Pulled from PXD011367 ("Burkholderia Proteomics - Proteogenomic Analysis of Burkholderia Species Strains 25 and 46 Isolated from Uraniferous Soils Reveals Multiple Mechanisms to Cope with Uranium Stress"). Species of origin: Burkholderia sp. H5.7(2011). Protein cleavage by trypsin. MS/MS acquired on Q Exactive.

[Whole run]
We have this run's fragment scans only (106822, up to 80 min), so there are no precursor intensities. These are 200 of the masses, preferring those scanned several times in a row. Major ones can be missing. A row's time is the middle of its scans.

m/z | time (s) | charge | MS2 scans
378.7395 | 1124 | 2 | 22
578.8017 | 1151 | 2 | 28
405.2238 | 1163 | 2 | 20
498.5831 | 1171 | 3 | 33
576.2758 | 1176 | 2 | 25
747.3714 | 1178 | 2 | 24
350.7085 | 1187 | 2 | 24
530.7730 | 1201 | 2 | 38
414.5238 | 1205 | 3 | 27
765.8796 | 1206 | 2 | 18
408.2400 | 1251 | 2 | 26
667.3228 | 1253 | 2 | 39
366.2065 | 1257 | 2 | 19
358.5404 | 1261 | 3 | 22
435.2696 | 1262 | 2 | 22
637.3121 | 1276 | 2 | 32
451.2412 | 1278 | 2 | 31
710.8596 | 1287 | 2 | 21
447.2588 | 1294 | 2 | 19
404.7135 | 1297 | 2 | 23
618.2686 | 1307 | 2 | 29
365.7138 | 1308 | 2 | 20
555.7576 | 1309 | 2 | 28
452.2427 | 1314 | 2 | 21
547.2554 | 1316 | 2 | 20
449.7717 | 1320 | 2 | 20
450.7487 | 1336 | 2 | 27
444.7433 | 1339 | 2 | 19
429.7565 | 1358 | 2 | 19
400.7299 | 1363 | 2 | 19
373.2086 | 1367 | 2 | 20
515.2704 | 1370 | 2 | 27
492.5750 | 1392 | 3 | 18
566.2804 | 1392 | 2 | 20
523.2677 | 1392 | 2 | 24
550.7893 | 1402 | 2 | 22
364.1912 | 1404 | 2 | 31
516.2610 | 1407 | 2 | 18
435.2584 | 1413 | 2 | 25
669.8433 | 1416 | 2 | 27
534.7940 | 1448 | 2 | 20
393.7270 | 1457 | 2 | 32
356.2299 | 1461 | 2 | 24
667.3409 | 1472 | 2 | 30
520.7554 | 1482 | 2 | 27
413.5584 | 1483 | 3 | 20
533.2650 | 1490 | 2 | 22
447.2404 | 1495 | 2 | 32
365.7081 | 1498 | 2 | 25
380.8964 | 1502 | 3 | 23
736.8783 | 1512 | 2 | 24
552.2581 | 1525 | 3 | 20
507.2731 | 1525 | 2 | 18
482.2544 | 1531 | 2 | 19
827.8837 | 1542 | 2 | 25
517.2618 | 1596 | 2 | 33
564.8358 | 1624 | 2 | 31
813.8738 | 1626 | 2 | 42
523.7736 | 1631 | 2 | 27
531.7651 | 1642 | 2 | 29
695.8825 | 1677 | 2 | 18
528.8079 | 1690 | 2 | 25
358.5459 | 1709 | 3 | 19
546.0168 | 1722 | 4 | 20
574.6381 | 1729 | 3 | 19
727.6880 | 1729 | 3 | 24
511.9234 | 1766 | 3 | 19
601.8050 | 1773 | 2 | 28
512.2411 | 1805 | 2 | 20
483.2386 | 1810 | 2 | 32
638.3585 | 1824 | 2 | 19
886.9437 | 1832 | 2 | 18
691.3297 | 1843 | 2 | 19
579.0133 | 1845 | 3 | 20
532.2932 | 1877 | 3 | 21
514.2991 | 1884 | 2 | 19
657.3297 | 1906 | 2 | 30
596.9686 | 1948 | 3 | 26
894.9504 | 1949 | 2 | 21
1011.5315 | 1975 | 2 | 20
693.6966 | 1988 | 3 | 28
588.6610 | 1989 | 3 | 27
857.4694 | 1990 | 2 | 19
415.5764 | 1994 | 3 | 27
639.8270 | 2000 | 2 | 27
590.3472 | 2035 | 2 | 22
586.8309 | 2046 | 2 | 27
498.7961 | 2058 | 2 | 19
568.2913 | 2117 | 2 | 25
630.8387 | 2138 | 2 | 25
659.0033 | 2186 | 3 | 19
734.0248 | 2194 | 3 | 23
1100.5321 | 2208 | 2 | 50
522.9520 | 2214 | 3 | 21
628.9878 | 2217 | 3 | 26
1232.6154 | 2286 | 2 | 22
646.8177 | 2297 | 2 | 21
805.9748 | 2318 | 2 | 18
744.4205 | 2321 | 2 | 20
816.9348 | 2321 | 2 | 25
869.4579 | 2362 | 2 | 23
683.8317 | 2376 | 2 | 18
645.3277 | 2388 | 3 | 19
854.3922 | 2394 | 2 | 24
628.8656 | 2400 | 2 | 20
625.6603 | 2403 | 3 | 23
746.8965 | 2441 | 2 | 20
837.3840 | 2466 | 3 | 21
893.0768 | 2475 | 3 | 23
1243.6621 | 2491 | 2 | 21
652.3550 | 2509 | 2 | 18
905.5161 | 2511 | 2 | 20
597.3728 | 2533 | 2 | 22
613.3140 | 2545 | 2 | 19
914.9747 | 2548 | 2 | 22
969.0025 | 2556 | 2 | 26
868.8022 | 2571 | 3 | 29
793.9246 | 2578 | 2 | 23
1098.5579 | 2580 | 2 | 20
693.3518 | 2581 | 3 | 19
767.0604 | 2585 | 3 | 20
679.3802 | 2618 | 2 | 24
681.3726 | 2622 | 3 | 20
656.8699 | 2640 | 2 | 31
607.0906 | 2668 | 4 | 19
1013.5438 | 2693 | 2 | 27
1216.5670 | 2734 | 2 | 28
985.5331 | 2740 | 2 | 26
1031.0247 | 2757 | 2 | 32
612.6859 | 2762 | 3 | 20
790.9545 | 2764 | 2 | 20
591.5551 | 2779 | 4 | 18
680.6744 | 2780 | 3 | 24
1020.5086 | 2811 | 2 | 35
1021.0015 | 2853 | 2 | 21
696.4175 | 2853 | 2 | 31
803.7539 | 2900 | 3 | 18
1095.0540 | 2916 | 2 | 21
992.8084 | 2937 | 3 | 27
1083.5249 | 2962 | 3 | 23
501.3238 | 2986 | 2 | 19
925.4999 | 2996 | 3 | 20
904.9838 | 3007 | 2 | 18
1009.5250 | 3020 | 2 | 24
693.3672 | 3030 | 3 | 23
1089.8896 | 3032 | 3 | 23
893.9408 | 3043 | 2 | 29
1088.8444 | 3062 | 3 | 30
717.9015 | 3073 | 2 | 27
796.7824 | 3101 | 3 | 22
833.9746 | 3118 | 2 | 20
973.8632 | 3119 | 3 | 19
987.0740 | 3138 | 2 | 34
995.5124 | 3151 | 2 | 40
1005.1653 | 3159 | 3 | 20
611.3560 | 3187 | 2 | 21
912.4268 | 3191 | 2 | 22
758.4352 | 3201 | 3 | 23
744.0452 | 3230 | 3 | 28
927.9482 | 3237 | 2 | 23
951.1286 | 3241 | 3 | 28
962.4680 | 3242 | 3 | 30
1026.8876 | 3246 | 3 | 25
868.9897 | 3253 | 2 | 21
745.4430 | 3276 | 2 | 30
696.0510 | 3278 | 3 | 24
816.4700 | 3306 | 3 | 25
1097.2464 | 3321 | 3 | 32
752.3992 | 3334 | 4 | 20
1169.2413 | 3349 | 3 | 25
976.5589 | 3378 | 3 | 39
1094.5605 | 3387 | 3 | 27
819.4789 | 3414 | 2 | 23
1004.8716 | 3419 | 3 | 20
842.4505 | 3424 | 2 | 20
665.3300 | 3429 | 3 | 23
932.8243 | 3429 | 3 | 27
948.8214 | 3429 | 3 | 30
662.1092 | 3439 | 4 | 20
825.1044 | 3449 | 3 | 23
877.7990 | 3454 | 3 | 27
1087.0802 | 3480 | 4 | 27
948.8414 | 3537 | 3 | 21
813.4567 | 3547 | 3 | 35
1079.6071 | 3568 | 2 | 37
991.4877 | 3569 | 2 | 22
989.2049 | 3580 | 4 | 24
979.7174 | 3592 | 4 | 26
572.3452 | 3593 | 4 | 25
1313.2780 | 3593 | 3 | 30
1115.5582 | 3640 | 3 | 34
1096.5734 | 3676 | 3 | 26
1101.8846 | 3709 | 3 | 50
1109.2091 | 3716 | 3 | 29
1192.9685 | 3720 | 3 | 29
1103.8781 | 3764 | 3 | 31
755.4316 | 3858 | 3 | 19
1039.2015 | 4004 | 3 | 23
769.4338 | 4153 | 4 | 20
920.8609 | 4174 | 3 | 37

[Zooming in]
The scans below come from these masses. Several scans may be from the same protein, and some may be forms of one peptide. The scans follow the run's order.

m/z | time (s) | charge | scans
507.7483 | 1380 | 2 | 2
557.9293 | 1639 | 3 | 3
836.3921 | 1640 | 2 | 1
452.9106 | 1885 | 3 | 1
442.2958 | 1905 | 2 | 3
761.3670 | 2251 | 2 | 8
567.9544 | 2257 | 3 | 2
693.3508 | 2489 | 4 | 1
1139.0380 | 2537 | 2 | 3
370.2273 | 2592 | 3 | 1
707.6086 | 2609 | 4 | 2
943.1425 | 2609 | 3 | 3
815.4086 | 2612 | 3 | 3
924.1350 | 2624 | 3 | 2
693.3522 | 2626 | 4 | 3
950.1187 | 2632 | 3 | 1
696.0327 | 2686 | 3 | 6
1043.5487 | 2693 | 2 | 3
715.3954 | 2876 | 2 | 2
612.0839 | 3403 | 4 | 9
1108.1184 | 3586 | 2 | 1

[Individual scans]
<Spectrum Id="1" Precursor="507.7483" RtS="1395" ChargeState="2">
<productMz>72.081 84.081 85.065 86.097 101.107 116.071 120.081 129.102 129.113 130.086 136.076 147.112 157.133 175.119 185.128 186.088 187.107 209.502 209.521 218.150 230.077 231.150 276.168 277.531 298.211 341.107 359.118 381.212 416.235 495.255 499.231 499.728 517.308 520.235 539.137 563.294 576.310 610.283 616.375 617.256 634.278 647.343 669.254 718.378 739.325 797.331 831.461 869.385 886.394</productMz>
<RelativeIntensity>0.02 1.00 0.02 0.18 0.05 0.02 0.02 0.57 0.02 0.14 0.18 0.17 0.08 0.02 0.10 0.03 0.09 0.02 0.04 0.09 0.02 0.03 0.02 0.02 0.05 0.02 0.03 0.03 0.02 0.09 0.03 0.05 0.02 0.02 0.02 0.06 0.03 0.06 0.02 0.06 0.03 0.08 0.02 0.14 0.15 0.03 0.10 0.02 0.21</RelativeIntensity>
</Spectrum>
Fragment ions:
y1 +K	147.112
y2 +A	218.150
y3 +Y	381.212
y4 +N	495.255
y5 +D	610.283
y6 +E	739.325
y7 +F	886.394
b2 +KF	276.168
b4 +ED	520.235
b5 +N	634.278
y1-H2O	129.102
y1-NH3	130.086
b5-NH3	617.256
a1	101.107
parent-NH3 2+	499.231
int EDN-H2O	341.107
int EDN	359.118
K-NH3 immonium	84.081
F immonium	120.081
Y immonium	136.076
Assignment: KFEDNYAK
Assignment confidence: 99%
From: Aconitate hydratase (acnA, A0A117XV76, Burkholderia ubonensis)

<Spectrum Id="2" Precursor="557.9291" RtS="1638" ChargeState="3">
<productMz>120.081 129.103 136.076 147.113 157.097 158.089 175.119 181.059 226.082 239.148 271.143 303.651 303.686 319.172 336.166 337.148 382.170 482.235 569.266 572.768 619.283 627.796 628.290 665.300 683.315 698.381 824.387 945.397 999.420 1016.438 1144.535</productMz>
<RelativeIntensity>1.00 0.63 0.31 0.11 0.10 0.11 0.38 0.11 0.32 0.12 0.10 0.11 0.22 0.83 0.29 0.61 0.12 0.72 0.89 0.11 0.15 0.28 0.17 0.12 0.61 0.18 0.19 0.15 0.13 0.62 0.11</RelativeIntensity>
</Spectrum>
Fragment ions:
y1 +R	175.119
y3 +GS	319.172
y4 +Y	482.235
y5 +S	569.266
y6 +N	683.315
y8 +DF	945.397
y9 +A	1016.438
y10 +K	1144.535
y10 2+	572.768
y6-H2O	665.300
y9-NH3	999.420
y11-H2O 2+	627.796
y11-NH3 2+	628.290
b2-H2O	226.082
b4-H2O	382.170
b8-H2O	824.387
int GV-CO	129.103
int GV	157.097
F immonium	120.081
Y immonium	136.076
Assignment: ENGVQKADFNSYGSR
Assignment confidence: 99%
From: Aconitate hydratase (acnA, A0A117XV76, Burkholderia ubonensis)

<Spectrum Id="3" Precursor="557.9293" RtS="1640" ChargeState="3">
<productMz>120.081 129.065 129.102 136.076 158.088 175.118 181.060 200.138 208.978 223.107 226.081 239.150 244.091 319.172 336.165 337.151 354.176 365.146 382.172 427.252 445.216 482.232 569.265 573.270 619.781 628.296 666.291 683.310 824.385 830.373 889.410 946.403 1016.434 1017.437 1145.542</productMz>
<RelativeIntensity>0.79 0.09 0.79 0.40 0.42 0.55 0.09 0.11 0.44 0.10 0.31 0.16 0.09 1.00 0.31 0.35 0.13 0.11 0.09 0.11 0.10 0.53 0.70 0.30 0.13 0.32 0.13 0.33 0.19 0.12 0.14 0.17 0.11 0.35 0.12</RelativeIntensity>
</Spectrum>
Same precursor as scan 2 and at about the same time. Recurring here: that scan's y1, y3, y4, y5, y6 and y9.
Fragment ions:
y1 +R	175.118
y3 +GS	319.172
y4 +Y	482.232
y5 +S	569.265
y6 +N	683.310
y7 +F	830.373
y9 +AD	1016.434
b2 +EN	244.091
b2-H2O	226.081
b4-H2O	382.172
b8-H2O	824.385
int KA	200.138
int NSY	365.146
F immonium	120.081
Y immonium	136.076
Assignment: ENGVQKADFNSYGSR
Assignment confidence: 99%
From: Aconitate hydratase (acnA, A0A117XV76, Burkholderia ubonensis)

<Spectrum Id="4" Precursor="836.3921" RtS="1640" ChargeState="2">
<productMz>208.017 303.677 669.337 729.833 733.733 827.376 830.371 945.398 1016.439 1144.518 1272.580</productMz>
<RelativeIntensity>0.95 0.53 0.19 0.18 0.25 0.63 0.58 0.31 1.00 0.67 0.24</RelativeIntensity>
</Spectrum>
Same neutral mass as scan 2, at another charge and at about the same time. The peaks in common include that scan's y8, y9 and y10.
Fragment ions:
y7	830.371
y8 +D	945.398
y9 +A	1016.439
y10 +K	1144.518
y11 +Q	1272.580
parent-H2O 2+	827.376
Assignment: ENGVQKADFNSYGSR
Assignment confidence: 90%
From: Aconitate hydratase (acnA, A0A117XV76, Burkholderia ubonensis)

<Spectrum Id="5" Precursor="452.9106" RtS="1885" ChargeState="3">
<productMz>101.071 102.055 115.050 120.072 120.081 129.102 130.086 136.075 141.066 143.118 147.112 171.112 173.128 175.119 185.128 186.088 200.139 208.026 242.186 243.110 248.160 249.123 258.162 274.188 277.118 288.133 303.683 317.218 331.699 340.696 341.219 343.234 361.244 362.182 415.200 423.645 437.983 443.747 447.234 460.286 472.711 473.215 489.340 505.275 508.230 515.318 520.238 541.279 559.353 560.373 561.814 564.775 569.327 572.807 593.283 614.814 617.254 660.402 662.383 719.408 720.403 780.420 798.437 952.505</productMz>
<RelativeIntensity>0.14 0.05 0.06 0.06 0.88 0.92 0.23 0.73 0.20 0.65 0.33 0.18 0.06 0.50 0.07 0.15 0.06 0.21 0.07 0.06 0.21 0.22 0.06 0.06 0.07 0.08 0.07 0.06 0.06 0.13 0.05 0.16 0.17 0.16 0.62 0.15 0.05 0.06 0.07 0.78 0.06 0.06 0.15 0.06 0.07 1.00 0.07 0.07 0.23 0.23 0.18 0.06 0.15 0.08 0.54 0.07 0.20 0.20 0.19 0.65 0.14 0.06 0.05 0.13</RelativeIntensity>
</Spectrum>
Relative to scan 1, the neutral mass is about 342.23 Da heavier. Shared peaks include that scan's b4 and y1. Shifted by that mass: scan 1's y2 to 560.373 (y5 here), y5 to 952.505 (y8 here).
Fragment ions:
y1 +K	147.112
y2 +T	248.160
y3 +L	361.244
y4 +K	489.340
y5 +A	560.373
y8 +DNY	952.505
y9 2+ +E	541.279
y10 2+ +F	614.814
b4	520.238
y1-H2O	129.102
y1-NH3	130.086
y3-H2O	343.234
b2-H2O	258.162
b5-NH3	617.254
parent-NH3 3+	447.234
E immonium	102.055
F immonium	120.081
Y immonium	136.075
Assignment: KFEDNYAKLTK
Assignment confidence: 99%
From: Aconitate hydratase (acnA, A0A117XV76, Burkholderia ubonensis)
Probable co-eluting peptide: KLTPEQTVSVVR (3+, m/z 452.93): y1 175.119, b2 242.186, y2 274.188, y4 460.286, y5 559.353, b5 569.327, y6 660.402, b7 798.437

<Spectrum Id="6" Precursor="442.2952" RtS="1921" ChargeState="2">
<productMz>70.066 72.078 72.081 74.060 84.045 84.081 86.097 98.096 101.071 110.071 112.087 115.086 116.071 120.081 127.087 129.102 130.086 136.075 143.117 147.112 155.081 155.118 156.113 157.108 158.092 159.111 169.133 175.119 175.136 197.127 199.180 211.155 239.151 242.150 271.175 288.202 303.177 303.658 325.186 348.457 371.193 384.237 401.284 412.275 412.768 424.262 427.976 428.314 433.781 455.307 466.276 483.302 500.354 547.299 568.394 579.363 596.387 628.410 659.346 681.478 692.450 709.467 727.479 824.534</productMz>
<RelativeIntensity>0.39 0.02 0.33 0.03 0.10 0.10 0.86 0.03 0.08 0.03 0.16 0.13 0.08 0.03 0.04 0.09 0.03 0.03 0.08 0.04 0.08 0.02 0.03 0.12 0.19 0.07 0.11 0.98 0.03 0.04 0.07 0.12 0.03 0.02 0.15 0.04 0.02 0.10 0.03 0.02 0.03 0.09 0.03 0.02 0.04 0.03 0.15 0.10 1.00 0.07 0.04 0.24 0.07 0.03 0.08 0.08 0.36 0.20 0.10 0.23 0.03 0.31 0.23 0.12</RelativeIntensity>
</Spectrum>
Fragment ions:
y1 +R	175.119
y2 +L	288.202
y3 +L	401.284
y4 +V	500.354
y5 +Q	628.410
y6 +V	727.479
b3 +RVQ	384.237
b4 +V	483.302
b5 +L	596.387
b6 +L	709.467
y1-H2O	157.108
y1-NH3	158.092
y2-NH3	271.175
b2-NH3	239.151
b4-NH3	466.276
b5-NH3	579.363
b6-NH3	692.450
a4	455.307
a5	568.394
a6	681.478
parent-NH3 2+	433.781
V immonium	72.081
Q-NH3 immonium	84.045
L/I immonium	86.097
Q immonium	101.071
R-NH3 immonium	112.087
Assignment: RVQVLLR
Assignment confidence: 99%
From: Aconitate hydratase (acnA, A0A117XV76, Burkholderia ubonensis)

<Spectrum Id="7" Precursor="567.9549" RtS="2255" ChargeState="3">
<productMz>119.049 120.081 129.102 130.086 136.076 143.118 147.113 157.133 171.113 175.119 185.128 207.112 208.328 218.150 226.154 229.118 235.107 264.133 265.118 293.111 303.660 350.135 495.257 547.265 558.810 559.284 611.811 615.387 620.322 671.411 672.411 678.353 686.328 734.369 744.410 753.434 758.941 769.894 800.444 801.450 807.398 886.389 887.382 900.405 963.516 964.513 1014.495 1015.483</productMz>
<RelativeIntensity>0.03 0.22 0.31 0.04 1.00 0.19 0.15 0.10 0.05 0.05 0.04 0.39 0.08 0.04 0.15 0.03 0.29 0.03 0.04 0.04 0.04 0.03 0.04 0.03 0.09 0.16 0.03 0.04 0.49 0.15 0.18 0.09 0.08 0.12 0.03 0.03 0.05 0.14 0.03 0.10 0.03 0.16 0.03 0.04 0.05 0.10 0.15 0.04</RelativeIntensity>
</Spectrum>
Compared with scan 1, the neutral mass is about 687.36 Da heavier. The peaks in common include that scan's y1, y2, y4 and y7. Moved by the same mass: that scan's b2 to 963.516 (b8 here).
Fragment ions:
y1 +K	147.113
y2 +A	218.150
y4 +NY	495.257
y7 +FED	886.389
y8 +K	1014.495
y10 2+ +PK	620.322
y12 2+ +LD	734.369
y13 2+ +A	769.894
b2 +YA	235.107
b8	963.516
y1-H2O	129.102
y1-NH3	130.086
y10-NH3 2+	611.811
a2	207.112
int AL-CO	157.133
int AL	185.128
int PK	226.154
int LD	229.118
F immonium	120.081
Y immonium	136.076
Assignment: YALDPKKFEDNYAK
Assignment confidence: 99%
From: Aconitate hydratase (acnA, A0A117XV76, Burkholderia ubonensis)

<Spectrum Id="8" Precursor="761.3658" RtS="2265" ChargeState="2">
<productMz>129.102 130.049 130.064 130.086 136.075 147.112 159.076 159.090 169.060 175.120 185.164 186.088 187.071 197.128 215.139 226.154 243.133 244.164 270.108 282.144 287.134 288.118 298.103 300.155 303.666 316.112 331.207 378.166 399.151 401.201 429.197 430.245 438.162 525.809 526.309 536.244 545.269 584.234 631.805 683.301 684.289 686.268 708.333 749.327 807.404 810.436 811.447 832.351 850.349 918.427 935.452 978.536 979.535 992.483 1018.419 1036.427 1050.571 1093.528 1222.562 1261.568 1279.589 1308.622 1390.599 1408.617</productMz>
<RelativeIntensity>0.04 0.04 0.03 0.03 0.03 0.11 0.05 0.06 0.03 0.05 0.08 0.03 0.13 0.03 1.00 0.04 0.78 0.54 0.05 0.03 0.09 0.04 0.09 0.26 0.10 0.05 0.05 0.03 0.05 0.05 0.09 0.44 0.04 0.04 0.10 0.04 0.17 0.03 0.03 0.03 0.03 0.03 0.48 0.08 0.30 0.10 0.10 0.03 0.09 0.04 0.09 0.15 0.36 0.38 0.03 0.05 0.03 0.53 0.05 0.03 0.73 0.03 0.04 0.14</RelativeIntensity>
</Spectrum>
Fragment ions: no ion series assigned
Assignment: no peptide assigned

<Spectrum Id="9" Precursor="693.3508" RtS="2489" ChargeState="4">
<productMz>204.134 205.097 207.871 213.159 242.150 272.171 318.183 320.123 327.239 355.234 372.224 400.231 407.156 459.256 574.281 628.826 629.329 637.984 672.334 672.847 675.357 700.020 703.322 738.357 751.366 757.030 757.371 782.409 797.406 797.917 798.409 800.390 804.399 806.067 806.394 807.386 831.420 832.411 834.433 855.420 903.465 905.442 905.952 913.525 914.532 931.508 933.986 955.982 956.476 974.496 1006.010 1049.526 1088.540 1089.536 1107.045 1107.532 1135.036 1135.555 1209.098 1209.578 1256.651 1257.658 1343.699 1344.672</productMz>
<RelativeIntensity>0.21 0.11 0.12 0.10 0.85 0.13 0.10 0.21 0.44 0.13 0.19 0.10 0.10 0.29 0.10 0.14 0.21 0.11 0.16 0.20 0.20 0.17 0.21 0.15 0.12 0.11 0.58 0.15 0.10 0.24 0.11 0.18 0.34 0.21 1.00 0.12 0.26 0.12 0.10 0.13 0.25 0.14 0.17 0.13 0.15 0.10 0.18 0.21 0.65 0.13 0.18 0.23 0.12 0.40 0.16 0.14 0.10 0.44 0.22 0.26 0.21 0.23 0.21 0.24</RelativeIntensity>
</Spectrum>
Fragment ions:
y2 +GK	204.134
y4 +PA	372.224
y5 +S	459.256
y6 +D	574.281
y7 +E	703.322
y8 +K	831.420
y11 +GSI	1088.540
y13 +PA	1256.651
y13 2+	628.826
y14 +S	1343.699
y14 2+	672.334
y16 2+ +HI	797.406
y18 2+ +TD	905.442
y19 2+ +T	955.982
y23 2+	1135.036
y23 3+	757.030
y24 3+ +F	806.067
b3 +ALG	242.150
b4 +I	355.234
b16 2+	806.394
b24 3+	800.390
a4	327.239
int GIF	318.183
int FGD	320.123
int FGDS	407.156
y13 2+ 13C	629.329
y13 13C	1257.658
Assignment: ALGIFGDSVTTDHISPAGSIKEDSPAGK
Assignment confidence: 99%
From: Aconitate hydratase (acnA, A0A117XV76, Burkholderia ubonensis)

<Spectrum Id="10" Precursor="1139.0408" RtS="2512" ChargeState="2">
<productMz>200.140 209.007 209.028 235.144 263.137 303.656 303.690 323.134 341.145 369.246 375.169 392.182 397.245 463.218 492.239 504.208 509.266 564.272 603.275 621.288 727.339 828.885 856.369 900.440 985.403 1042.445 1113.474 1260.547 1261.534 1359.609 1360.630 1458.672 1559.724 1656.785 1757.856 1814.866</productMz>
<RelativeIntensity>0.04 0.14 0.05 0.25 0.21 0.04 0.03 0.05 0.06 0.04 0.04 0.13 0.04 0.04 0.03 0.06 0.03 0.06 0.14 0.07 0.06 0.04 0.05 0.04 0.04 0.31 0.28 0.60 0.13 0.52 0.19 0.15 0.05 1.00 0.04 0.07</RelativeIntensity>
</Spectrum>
Fragment ions:
y6	564.272
y7 +Y	727.339
y8 +E	856.369
y9 +E	985.403
y10 +G	1042.445
y11 +A	1113.474
y12 +F	1260.547
y13 +V	1359.609
y14 +V	1458.672
y15 +T	1559.724
y16 +P	1656.785
y16 2+	828.885
y17 +T	1757.856
y18 +G	1814.866
b3 +YID	392.182
b4 +A	463.218
b6 +GT	621.288
b6-H2O	603.275
b9-H2O	900.440
int PTVV	397.245
Assignment: YIDAGTPTVVFAGEEYGTGSSR
Assignment confidence: 99%
From: Aconitate hydratase (acnA, A0A117XV76, Burkholderia ubonensis)

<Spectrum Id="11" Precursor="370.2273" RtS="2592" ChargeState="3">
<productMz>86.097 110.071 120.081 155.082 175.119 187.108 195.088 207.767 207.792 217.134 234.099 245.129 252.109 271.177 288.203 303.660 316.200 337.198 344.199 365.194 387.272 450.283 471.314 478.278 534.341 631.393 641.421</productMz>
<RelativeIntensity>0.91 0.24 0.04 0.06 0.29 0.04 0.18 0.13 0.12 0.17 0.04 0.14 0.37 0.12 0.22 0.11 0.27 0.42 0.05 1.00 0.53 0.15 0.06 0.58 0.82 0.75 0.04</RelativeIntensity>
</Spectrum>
Fragment ions:
y1 +R	175.119
y2 +L	288.203
y3 +V	387.272
y4 +F	534.341
y5 +P	631.393
y5 2+	316.200
b2 +HG	195.088
b3 +G	252.109
b4 +I	365.194
b5 +L	478.278
y2-NH3	271.177
b3-H2O	234.099
a4	337.198
a5	450.283
int PF-CO	217.134
int PF	245.129
int PFV	344.199
L/I immonium	86.097
H immonium	110.071
F immonium	120.081
Assignment: HGGILPFVLR
Assignment confidence: 99%
From: Aconitate hydratase (acnA, A0A117XV76, Burkholderia ubonensis)

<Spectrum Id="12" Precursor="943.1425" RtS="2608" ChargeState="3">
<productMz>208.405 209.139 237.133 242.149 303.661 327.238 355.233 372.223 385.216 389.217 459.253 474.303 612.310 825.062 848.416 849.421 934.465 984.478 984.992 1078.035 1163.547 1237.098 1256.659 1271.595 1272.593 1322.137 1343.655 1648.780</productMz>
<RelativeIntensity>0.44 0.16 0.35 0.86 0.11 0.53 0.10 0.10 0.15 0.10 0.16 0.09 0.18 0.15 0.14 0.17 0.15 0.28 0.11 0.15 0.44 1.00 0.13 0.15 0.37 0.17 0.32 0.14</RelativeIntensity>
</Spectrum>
Fragment ions:
y4	372.223
y5 +S	459.253
y13	1256.659
y14 +S	1343.655
y19 2+	984.478
y23 2+	1163.547
y24 2+ +F	1237.098
y26 2+ +GI	1322.137
b3 +ALG	242.149
b4 +I	355.233
a4	327.238
Assignment: ALGIFGDSVTTDH(cam)ISPAGSIKEDSPAGK
Assignment confidence: 25%
Alternative assignments: ALGIFGDSVTTD(cam)HISPAGSIKEDSPAGK 10%; none of these 65%
From: Aconitate hydratase (acnA, A0A117XV76, Burkholderia ubonensis), if the peptide is right

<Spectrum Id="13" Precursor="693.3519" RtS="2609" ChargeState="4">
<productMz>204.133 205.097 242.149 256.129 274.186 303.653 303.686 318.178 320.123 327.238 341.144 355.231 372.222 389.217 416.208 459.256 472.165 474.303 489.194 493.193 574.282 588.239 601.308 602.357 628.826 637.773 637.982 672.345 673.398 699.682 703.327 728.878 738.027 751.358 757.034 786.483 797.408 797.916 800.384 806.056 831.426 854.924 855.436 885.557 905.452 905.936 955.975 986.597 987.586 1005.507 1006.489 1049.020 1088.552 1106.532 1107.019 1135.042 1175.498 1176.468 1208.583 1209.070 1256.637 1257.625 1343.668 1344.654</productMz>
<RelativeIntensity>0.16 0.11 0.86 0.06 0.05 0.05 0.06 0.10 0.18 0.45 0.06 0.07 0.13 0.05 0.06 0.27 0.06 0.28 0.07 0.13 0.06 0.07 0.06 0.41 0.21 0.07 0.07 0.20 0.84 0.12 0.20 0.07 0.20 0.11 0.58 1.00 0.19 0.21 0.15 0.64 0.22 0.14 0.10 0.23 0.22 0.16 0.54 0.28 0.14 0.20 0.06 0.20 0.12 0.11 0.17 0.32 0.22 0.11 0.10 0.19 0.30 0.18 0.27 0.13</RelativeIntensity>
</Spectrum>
Same precursor as scan 9, but 2 min later. Shared peaks include that scan's y13 2+, y14 2+, y16 2+, y18 2+, y19 2+, y23 2+, y23 3+ and y24 3+.
Fragment ions:
y2 +GK	204.133
y4 +PA	372.222
y5 +S	459.256
y6 +D	574.282
y7 +E	703.327
y8 +K	831.426
y8 2+	416.208
y11 +GSI	1088.552
y13 +PA	1256.637
y13 2+	628.826
y14 +S	1343.668
y14 2+	672.345
y15 2+ +I	728.878
y16 2+ +H	797.408
y17 2+ +D	854.924
y18 2+ +T	905.452
y19 2+ +T	955.975
y20 2+ +V	1005.507
y21 2+ +S	1049.020
y21 3+	699.682
y22 2+ +D	1106.532
y22 3+	738.027
y23 2+ +G	1135.042
y23 3+	757.034
y24 2+ +F	1208.583
y24 3+	806.056
b3 +ALG	242.149
b4 +I	355.231
b24 3+	800.384
a4	327.238
int FG	205.097
int SPA	256.129
int GIF	318.178
int FGD	320.123
y16 2+ 13C	797.916
Assignment: ALGIFGDSVTTDHISPAGSIKEDSPAGK
Assignment confidence: 99%
From: Aconitate hydratase (acnA, A0A117XV76, Burkholderia ubonensis)
Probable co-eluting peptide: TSDNAGDGTTTATVLAQSIVR (3+, m/z 693.35): y2 274.186, y4 474.303, b5 489.194, y5 602.357, y6 673.398, y7 786.483, y9 986.597

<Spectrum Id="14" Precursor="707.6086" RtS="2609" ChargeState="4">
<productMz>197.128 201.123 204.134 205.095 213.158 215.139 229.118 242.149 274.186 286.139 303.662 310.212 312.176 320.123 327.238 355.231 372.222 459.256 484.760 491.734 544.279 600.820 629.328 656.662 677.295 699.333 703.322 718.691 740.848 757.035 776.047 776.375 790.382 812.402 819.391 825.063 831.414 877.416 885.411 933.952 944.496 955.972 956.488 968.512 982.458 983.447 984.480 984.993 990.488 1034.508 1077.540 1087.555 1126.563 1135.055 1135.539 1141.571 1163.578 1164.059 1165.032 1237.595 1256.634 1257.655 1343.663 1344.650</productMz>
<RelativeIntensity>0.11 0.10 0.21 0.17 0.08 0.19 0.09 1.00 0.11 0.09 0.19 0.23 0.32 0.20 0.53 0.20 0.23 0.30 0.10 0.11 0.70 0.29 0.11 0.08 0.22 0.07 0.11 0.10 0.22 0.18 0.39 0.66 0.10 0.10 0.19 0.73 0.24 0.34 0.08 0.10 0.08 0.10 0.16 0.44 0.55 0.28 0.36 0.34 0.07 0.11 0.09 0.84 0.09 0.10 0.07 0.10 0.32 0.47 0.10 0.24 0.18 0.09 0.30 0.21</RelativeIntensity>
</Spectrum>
Fragment ions:
y2 +GK	204.134
y4 +PA	372.222
y5 +S	459.256
y7 +ED	703.322
y8 +K	831.414
y9 +I	944.496
y13	1256.634
y14 +S	1343.663
y18 2+	933.952
y19 2+ +T	984.480
y19 3+	656.662
y21 2+ +SV	1077.540
y21 3+	718.691
y22 2+ +D	1135.055
y22 3+	757.035
y23 2+ +G	1163.578
y23 3+	776.047
y24 3+ +F	825.063
b3 +ALG	242.149
b4 +I	355.231
b23 3+	790.382
b24 3+ +S	819.391
y12-H2O	1141.571
a4	327.238
int FGD	320.123
y23 3+ 13C	776.375
Assignment: ALGIFGDSVTTDH(cam)ISPAGSIKEDSPAGK
Assignment confidence: 45%
Alternative assignments: ALGIFGDSVTTD(cam)HISPAGSIKEDSPAGK 25%; none of these 30%
From: Aconitate hydratase (acnA, A0A117XV76, Burkholderia ubonensis), if the peptide is right

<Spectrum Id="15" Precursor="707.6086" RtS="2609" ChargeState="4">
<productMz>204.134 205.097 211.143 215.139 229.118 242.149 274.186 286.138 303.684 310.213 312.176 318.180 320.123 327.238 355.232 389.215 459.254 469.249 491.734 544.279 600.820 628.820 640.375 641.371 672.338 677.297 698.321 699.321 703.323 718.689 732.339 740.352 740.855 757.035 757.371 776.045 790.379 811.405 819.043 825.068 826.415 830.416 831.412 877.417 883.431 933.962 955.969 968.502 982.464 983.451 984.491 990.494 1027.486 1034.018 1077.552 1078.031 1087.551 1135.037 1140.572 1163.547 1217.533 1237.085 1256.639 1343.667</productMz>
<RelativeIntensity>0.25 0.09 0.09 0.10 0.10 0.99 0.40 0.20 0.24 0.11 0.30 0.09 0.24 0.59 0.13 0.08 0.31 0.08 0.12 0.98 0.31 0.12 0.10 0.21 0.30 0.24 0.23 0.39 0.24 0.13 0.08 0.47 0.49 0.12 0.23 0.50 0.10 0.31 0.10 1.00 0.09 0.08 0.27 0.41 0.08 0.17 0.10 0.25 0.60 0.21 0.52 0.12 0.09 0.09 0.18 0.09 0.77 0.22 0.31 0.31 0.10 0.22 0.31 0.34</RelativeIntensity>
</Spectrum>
Fragment ions:
y2 +GK	204.134
y5 +SPA	459.254
y7 +ED	703.323
y8 +K	831.412
y13	1256.639
y13 2+	628.820
y14 +S	1343.667
y14 2+	672.338
y17 2+ +DH(cam)I	883.431
y18 2+ +T	933.962
y19 2+ +T	984.491
y20 2+ +V	1034.018
y21 2+ +S	1077.552
y21 3+	718.689
y22 2+ +D	1135.037
y22 3+	757.035
y23 2+ +G	1163.547
y23 3+	776.045
y24 2+ +F	1237.085
y24 3+	825.068
b3 +ALG	242.149
b4 +I	355.232
b23 3+	790.379
a4	327.238
int FG	205.097
int GIF	318.180
int FGD	320.123
y22 3+ 13C	757.371
Assignment: ALGIFGDSVTTDH(cam)ISPAGSIKEDSPAGK
Assignment confidence: 50%
Alternative assignments: ALGIFGDSVTTD(cam)HISPAGSIKEDSPAGK 25%; none of these 25%
From: Aconitate hydratase (acnA, A0A117XV76, Burkholderia ubonensis), if the peptide is right

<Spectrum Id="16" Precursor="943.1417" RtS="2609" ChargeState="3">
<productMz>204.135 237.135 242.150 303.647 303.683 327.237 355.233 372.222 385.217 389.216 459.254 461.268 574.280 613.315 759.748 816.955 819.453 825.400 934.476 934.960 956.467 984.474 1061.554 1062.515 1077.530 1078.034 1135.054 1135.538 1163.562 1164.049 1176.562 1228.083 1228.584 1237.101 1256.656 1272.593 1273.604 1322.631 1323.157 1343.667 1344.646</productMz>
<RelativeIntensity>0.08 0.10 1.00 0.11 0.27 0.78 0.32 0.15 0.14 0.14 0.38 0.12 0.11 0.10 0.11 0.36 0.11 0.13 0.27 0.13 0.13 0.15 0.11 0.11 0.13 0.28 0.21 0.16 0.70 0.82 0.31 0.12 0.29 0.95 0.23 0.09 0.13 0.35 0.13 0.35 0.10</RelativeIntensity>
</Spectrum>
Fragment ions:
y2 +GK	204.135
y4 +PA	372.222
y5 +S	459.254
y6 +D	574.280
y13	1256.656
y14 +S	1343.667
y19 2+	984.474
y21 2+ +SV	1077.530
y22 2+ +D	1135.054
y23 2+ +G	1163.562
y24 2+ +F	1237.101
b3 +ALG	242.150
b4 +I	355.233
b24 2+	1228.584
y24-H2O 2+	1228.083
b23-NH3 2+	1176.562
a4	327.237
y21 2+ 13C	1078.034
Assignment: ALGIFGDSVTTDH(cam)ISPAGSIKEDSPAGK
Assignment confidence: 25%
Alternative assignments: ALGIFGDSVTTD(cam)HISPAGSIKEDSPAGK 15%; none of these 60%
From: Aconitate hydratase (acnA, A0A117XV76, Burkholderia ubonensis), if the peptide is right

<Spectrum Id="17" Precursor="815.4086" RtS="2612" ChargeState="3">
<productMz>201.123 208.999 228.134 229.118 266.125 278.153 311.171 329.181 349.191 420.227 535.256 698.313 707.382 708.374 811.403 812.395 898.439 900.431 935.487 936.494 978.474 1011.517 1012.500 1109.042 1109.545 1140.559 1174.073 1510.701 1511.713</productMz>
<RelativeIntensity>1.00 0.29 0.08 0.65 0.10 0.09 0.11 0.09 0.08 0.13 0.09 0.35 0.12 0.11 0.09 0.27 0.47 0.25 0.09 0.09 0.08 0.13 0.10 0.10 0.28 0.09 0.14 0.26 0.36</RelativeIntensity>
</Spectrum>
Fragment ions:
y2 +MK	278.153
y3 +A	349.191
y4 +A	420.227
y5 +D	535.256
y6 +Y	698.313
y7 +I	811.403
y8 +S	898.439
y9 +L	1011.517
b2 +VE	229.118
b9	935.487
b22-H2O 2+	1140.559
a2	201.123
int GGL	228.134
int HQ	266.125
int QLS-H2O	311.171
int QLS	329.181
b9 13C	936.494
Assignment: VEGGLTIHQPSGEQLSIYDAAMK
Assignment confidence: 90%
From: Aconitate hydratase (acnA, A0A117XV76, Burkholderia ubonensis)

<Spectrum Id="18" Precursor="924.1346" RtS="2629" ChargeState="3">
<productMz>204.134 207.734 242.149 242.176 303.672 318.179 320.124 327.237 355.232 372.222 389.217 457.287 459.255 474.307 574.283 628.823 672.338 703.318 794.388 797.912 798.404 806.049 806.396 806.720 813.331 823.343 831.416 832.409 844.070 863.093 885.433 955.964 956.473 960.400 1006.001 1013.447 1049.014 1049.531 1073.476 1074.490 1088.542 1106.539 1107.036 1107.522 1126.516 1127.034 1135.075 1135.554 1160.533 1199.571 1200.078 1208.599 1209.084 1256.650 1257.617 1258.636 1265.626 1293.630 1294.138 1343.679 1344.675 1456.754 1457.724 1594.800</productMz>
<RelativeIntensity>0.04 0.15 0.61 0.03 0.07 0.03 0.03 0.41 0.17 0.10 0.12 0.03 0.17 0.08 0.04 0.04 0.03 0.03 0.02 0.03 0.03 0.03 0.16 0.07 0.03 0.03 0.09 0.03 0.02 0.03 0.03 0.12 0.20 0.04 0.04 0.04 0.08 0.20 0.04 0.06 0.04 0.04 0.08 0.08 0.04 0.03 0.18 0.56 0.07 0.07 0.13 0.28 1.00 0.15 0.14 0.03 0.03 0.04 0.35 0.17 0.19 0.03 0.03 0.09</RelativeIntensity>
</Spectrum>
The same neutral mass as scan 13, at another charge and at about the same time. Shared peaks include scan 13's y13, y13 2+, y14, y14 2+, y19 2+, y21 2+, y22 2+ and y24 2+.
Fragment ions:
y2 +GK	204.134
y4 +PA	372.222
y5 +S	459.255
y6 +D	574.283
y7 +E	703.318
y8 +K	831.416
y11 +GSI	1088.542
y13 +PA	1256.650
y13 2+	628.823
y14 +S	1343.679
y14 2+	672.338
y15 +I	1456.754
y19 2+	955.964
y21 2+ +SV	1049.014
y22 2+ +D	1106.539
y24 2+ +FG	1208.599
y26 2+ +GI	1293.630
b3 +ALG	242.149
b4 +I	355.232
b16 2+	806.396
b24 2+	1200.078
y23-NH3 2+	1126.516
y24-H2O 2+	1199.571
a4	327.237
int GIF	318.179
int FGD	320.124
y19 2+ 13C	956.473
y22 2+ 13C	1107.036
y14 13C	1344.675
Assignment: ALGIFGDSVTTDHISPAGSIKEDSPAGK
Assignment confidence: 99%
From: Aconitate hydratase (acnA, A0A117XV76, Burkholderia ubonensis)

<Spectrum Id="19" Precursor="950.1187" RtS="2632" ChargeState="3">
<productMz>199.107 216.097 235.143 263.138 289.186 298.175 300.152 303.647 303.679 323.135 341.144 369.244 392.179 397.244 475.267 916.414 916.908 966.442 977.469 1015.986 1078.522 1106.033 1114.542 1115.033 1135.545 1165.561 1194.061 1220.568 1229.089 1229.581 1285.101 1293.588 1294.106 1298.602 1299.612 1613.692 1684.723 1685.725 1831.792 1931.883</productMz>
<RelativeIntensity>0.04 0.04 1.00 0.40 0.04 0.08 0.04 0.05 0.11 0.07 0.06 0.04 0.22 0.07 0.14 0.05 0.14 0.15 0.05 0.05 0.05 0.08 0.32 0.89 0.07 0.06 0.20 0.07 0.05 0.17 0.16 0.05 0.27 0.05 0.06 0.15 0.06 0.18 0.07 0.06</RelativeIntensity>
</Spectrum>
Relative to scan 10, the neutral mass is about 571.27 Da heavier. The peaks in common include that scan's b3. Shifted by that mass: scan 10's y6 to 1135.545 (y11 here), y7 to 1298.602 (y12 here), y10 to 1613.692 (y15 here), y11 to 1684.723 (y16 here), y12 to 1831.792 (y17 here).
Fragment ions:
y3 +AAK	289.186
y4 +W	475.267
y9	977.469
y10 +T	1078.522
y11 +G	1135.545
y12 +Y	1298.602
y15 +GEE	1613.692
y16 +A	1684.723
y17 +F	1831.792
y17 2+	916.414
y21 2+	1114.542
y24 2+ +AGT	1229.089
b3 +YID	392.179
y21-NH3 2+	1106.033
y24-NH3 2+	1220.568
int GTG	216.097
int PTV	298.175
int IDA	300.152
int PTVV	397.244
y12 13C	1299.612
Assignment: YIDAGTPTVVFAGEEYGTGSSRDWAAK
Assignment confidence: 90%
From: Aconitate hydratase (acnA, A0A117XV76, Burkholderia ubonensis)

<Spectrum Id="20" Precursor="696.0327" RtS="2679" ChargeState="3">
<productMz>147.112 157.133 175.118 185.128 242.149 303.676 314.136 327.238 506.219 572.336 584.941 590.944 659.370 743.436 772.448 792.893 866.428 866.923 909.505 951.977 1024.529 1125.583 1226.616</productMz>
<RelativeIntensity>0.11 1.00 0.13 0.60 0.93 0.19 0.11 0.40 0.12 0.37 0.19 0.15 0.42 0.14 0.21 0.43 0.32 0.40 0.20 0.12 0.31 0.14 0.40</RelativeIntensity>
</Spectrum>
Compared with scan 13, this peptide measures about 684.30 Da lighter. Recurring here: scan 13's b3. Moved by the same mass, divided by the ion's charge: scan 13's y13 to 572.336 (y6 here), y14 to 659.370 (y7 here), y23 2+ to 792.893 (y16 2+ here), y24 2+ to 866.428 (y17 2+ here).
Fragment ions:
y1 +K	147.112
y6	572.336
y7 +S	659.370
y8 +I	772.448
y9 +H	909.505
y10 +D	1024.529
y11 +T	1125.583
y12 +T	1226.616
y16 2+	792.893
y17 2+ +F	866.428
b2 +AL	185.128
b3 +G	242.149
a2	157.133
y17 2+ 13C	866.923
Assignment: ALGIFGDSVTTDHISPAGSIK
Assignment confidence: 99%
From: Aconitate hydratase (acnA, A0A117XV76, Burkholderia ubonensis)

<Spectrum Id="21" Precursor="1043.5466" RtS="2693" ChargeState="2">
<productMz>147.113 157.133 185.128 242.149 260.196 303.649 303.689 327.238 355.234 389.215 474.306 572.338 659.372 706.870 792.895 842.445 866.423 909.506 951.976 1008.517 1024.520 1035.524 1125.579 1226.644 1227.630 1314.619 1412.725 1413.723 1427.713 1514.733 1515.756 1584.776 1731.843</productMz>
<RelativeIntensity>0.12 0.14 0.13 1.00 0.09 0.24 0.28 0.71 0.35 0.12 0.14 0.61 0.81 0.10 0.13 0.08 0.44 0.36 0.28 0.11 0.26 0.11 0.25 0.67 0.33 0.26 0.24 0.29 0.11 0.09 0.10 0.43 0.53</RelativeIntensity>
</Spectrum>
Same neutral mass as scan 20, at another charge and at about the same time. The peaks in common include that scan's y1, y6, y7, y9, y11, y12, y16 2+ and y17 2+.
Fragment ions:
y1 +K	147.113
y2 +I	260.196
y6	572.338
y7 +S	659.372
y9 +HI	909.506
y11 +TD	1125.579
y12 +T	1226.644
y14 +SV	1412.725
y14 2+	706.870
y16 +GD	1584.776
y16 2+	792.895
y17 +F	1731.843
y17 2+	866.423
b2 +AL	185.128
b3 +G	242.149
b4 +I	355.234
b13	1314.619
b14 +I	1427.713
b15 +S	1514.733
b9-H2O	842.445
a2	157.133
a4	327.238
y14 13C	1413.723
Assignment: ALGIFGDSVTTDHISPAGSIK
Assignment confidence: 99%
From: Aconitate hydratase (acnA, A0A117XV76, Burkholderia ubonensis)

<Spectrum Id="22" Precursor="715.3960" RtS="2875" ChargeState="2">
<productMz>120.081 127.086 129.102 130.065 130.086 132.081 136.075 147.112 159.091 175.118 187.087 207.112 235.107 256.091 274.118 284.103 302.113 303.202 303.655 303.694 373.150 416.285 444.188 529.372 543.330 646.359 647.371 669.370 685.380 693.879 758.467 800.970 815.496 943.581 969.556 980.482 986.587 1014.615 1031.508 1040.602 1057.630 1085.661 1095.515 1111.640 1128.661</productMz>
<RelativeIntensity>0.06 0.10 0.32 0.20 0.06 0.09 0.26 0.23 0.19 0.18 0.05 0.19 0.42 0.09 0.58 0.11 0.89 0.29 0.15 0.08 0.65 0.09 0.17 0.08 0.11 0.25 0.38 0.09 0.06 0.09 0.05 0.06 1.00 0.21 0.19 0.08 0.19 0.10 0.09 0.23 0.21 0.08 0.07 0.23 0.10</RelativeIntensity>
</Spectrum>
Fragment ions:
y1 +K	147.112
y3 +GV	303.202
y4 +L	416.285
y5 +L	529.372
y7 +TQ	758.467
y8 +G	815.496
y9 +K(carb)	986.587
y10 +A	1057.630
y11 +A	1128.661
b2 +DW	302.113
b3 +A	373.150
b4 +A	444.188
y1-H2O	129.102
y1-NH3	130.086
y9-NH3	969.556
y10-NH3	1040.602
y11-NH3	1111.640
b2-H2O	284.103
a2	274.118
W immonium	159.091
Assignment: DWAAK(carb)GTQLLGVK
Assignment confidence: 90%
From: Aconitate hydratase (acnA, A0A117XV76, Burkholderia ubonensis)

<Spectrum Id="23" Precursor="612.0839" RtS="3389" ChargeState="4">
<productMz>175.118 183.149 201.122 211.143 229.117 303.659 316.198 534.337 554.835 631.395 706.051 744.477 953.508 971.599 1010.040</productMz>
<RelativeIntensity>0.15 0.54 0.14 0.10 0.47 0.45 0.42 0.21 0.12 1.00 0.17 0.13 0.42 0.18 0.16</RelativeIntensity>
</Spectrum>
Compared with scan 11, this peptide measures about 1336.65 Da heavier. Shared peaks include that scan's y1, y4, y5 and y5 2+.
Fragment ions:
y1 +R	175.118
y4 +FVL	534.337
y5 +P	631.395
y5 2+	316.198
y6 +L	744.477
y9 +GGI	971.599
y10 2+ +H	554.835
y16 2+	953.508
y17 2+ +I	1010.040
y18 3+ +P	706.051
b2 +ID	229.117
a2	201.122
int PI-CO	183.149
int PI	211.143
Assignment: IDTPIEVDYYKHGGILPFVLR
Assignment confidence: 99%
From: Aconitate hydratase (acnA, A0A117XV76, Burkholderia ubonensis)

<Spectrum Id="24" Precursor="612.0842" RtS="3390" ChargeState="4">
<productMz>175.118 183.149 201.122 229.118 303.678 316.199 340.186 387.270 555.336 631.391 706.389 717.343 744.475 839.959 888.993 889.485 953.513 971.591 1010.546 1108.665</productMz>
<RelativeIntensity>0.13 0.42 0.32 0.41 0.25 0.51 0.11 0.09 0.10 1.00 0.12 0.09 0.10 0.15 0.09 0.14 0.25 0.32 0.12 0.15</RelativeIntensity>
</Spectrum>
Same precursor as scan 23 and at about the same time. The peaks in common include that scan's b2, y1, y5, y5 2+, y6 and y16 2+.
Fragment ions:
y1 +R	175.118
y3 +VL	387.270
y5 +PF	631.391
y5 2+	316.199
y6 +L	744.475
y10	1108.665
y15 2+	888.993
y16 2+ +E	953.513
b2 +ID	229.118
a2	201.122
int PIE	340.186
int PIEVDY	717.343
Assignment: IDTPIEVDYYKHGGILPFVLR
Assignment confidence: 90%
From: Aconitate hydratase (acnA, A0A117XV76, Burkholderia ubonensis)

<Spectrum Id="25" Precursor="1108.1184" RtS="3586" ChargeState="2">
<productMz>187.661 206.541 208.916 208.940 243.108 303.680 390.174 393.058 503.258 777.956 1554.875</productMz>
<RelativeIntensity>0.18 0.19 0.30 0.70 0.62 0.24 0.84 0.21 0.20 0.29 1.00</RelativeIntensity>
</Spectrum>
Fragment ions:
y15	1554.875
y15 2+	777.956
b2 +(cam)-AN	243.108
b3 +F	390.174
b4 +L	503.258
Assignment: (cam)-ANFLASPPLVVAYAIAGNITR
Assignment confidence: 35%
Alternative assignments: none of these 65%
From: Aconitate hydratase (acnA, A0A117XV76, Burkholderia ubonensis), if the peptide is right

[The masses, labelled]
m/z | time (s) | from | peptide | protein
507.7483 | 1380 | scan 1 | KFEDNYAK | acnA
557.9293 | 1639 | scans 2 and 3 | ENGVQKADFNSYGSR | acnA
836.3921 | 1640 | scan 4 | ENGVQKADFNSYGSR | acnA
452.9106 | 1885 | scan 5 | KFEDNYAKLTK | acnA
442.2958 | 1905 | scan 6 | RVQVLLR | acnA
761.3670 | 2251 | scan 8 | unlabelled | -
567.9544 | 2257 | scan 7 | YALDPKKFEDNYAK | acnA
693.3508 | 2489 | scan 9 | ALGIFGDSVTTDHISPAGSIKEDSPAGK | acnA
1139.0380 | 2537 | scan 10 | YIDAGTPTVVFAGEEYGTGSSR | acnA
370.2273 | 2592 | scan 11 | HGGILPFVLR | acnA
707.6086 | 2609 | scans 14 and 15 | ALGIFGDSVTTDH(cam)ISPAGSIKEDSPAGK (only a guess) | acnA, if the peptide is right
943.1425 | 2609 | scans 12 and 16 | ALGIFGDSVTTDH(cam)ISPAGSIKEDSPAGK (only a guess) | acnA, if the peptide is right
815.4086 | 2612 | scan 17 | VEGGLTIHQPSGEQLSIYDAAMK | acnA
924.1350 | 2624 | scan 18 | ALGIFGDSVTTDHISPAGSIKEDSPAGK | acnA
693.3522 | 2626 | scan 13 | ALGIFGDSVTTDHISPAGSIKEDSPAGK | acnA
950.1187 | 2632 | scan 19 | YIDAGTPTVVFAGEEYGTGSSRDWAAK | acnA
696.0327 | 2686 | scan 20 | ALGIFGDSVTTDHISPAGSIK | acnA
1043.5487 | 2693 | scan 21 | ALGIFGDSVTTDHISPAGSIK | acnA
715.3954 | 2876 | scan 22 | DWAAK(carb)GTQLLGVK | acnA
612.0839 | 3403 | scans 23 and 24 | IDTPIEVDYYKHGGILPFVLR | acnA
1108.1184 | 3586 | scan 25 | (cam)-ANFLASPPLVVAYAIAGNITR (only a guess) | acnA, if the peptide is right

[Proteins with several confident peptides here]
- Scans 1, 2, 3, 4, 5, 6, 7, 9, 10, 11, 13, 17, 18, 19, 20, 21, 22, 23 and 24: 13 peptides of Aconitate hydratase (acnA, A0A117XV76, Burkholderia ubonensis). These scans cover residues 604-620, 670-697, 701-715, 746-803 and 873-900 of its 905 residues. Scans 12, 14, 15, 16 and 25 may belong here too.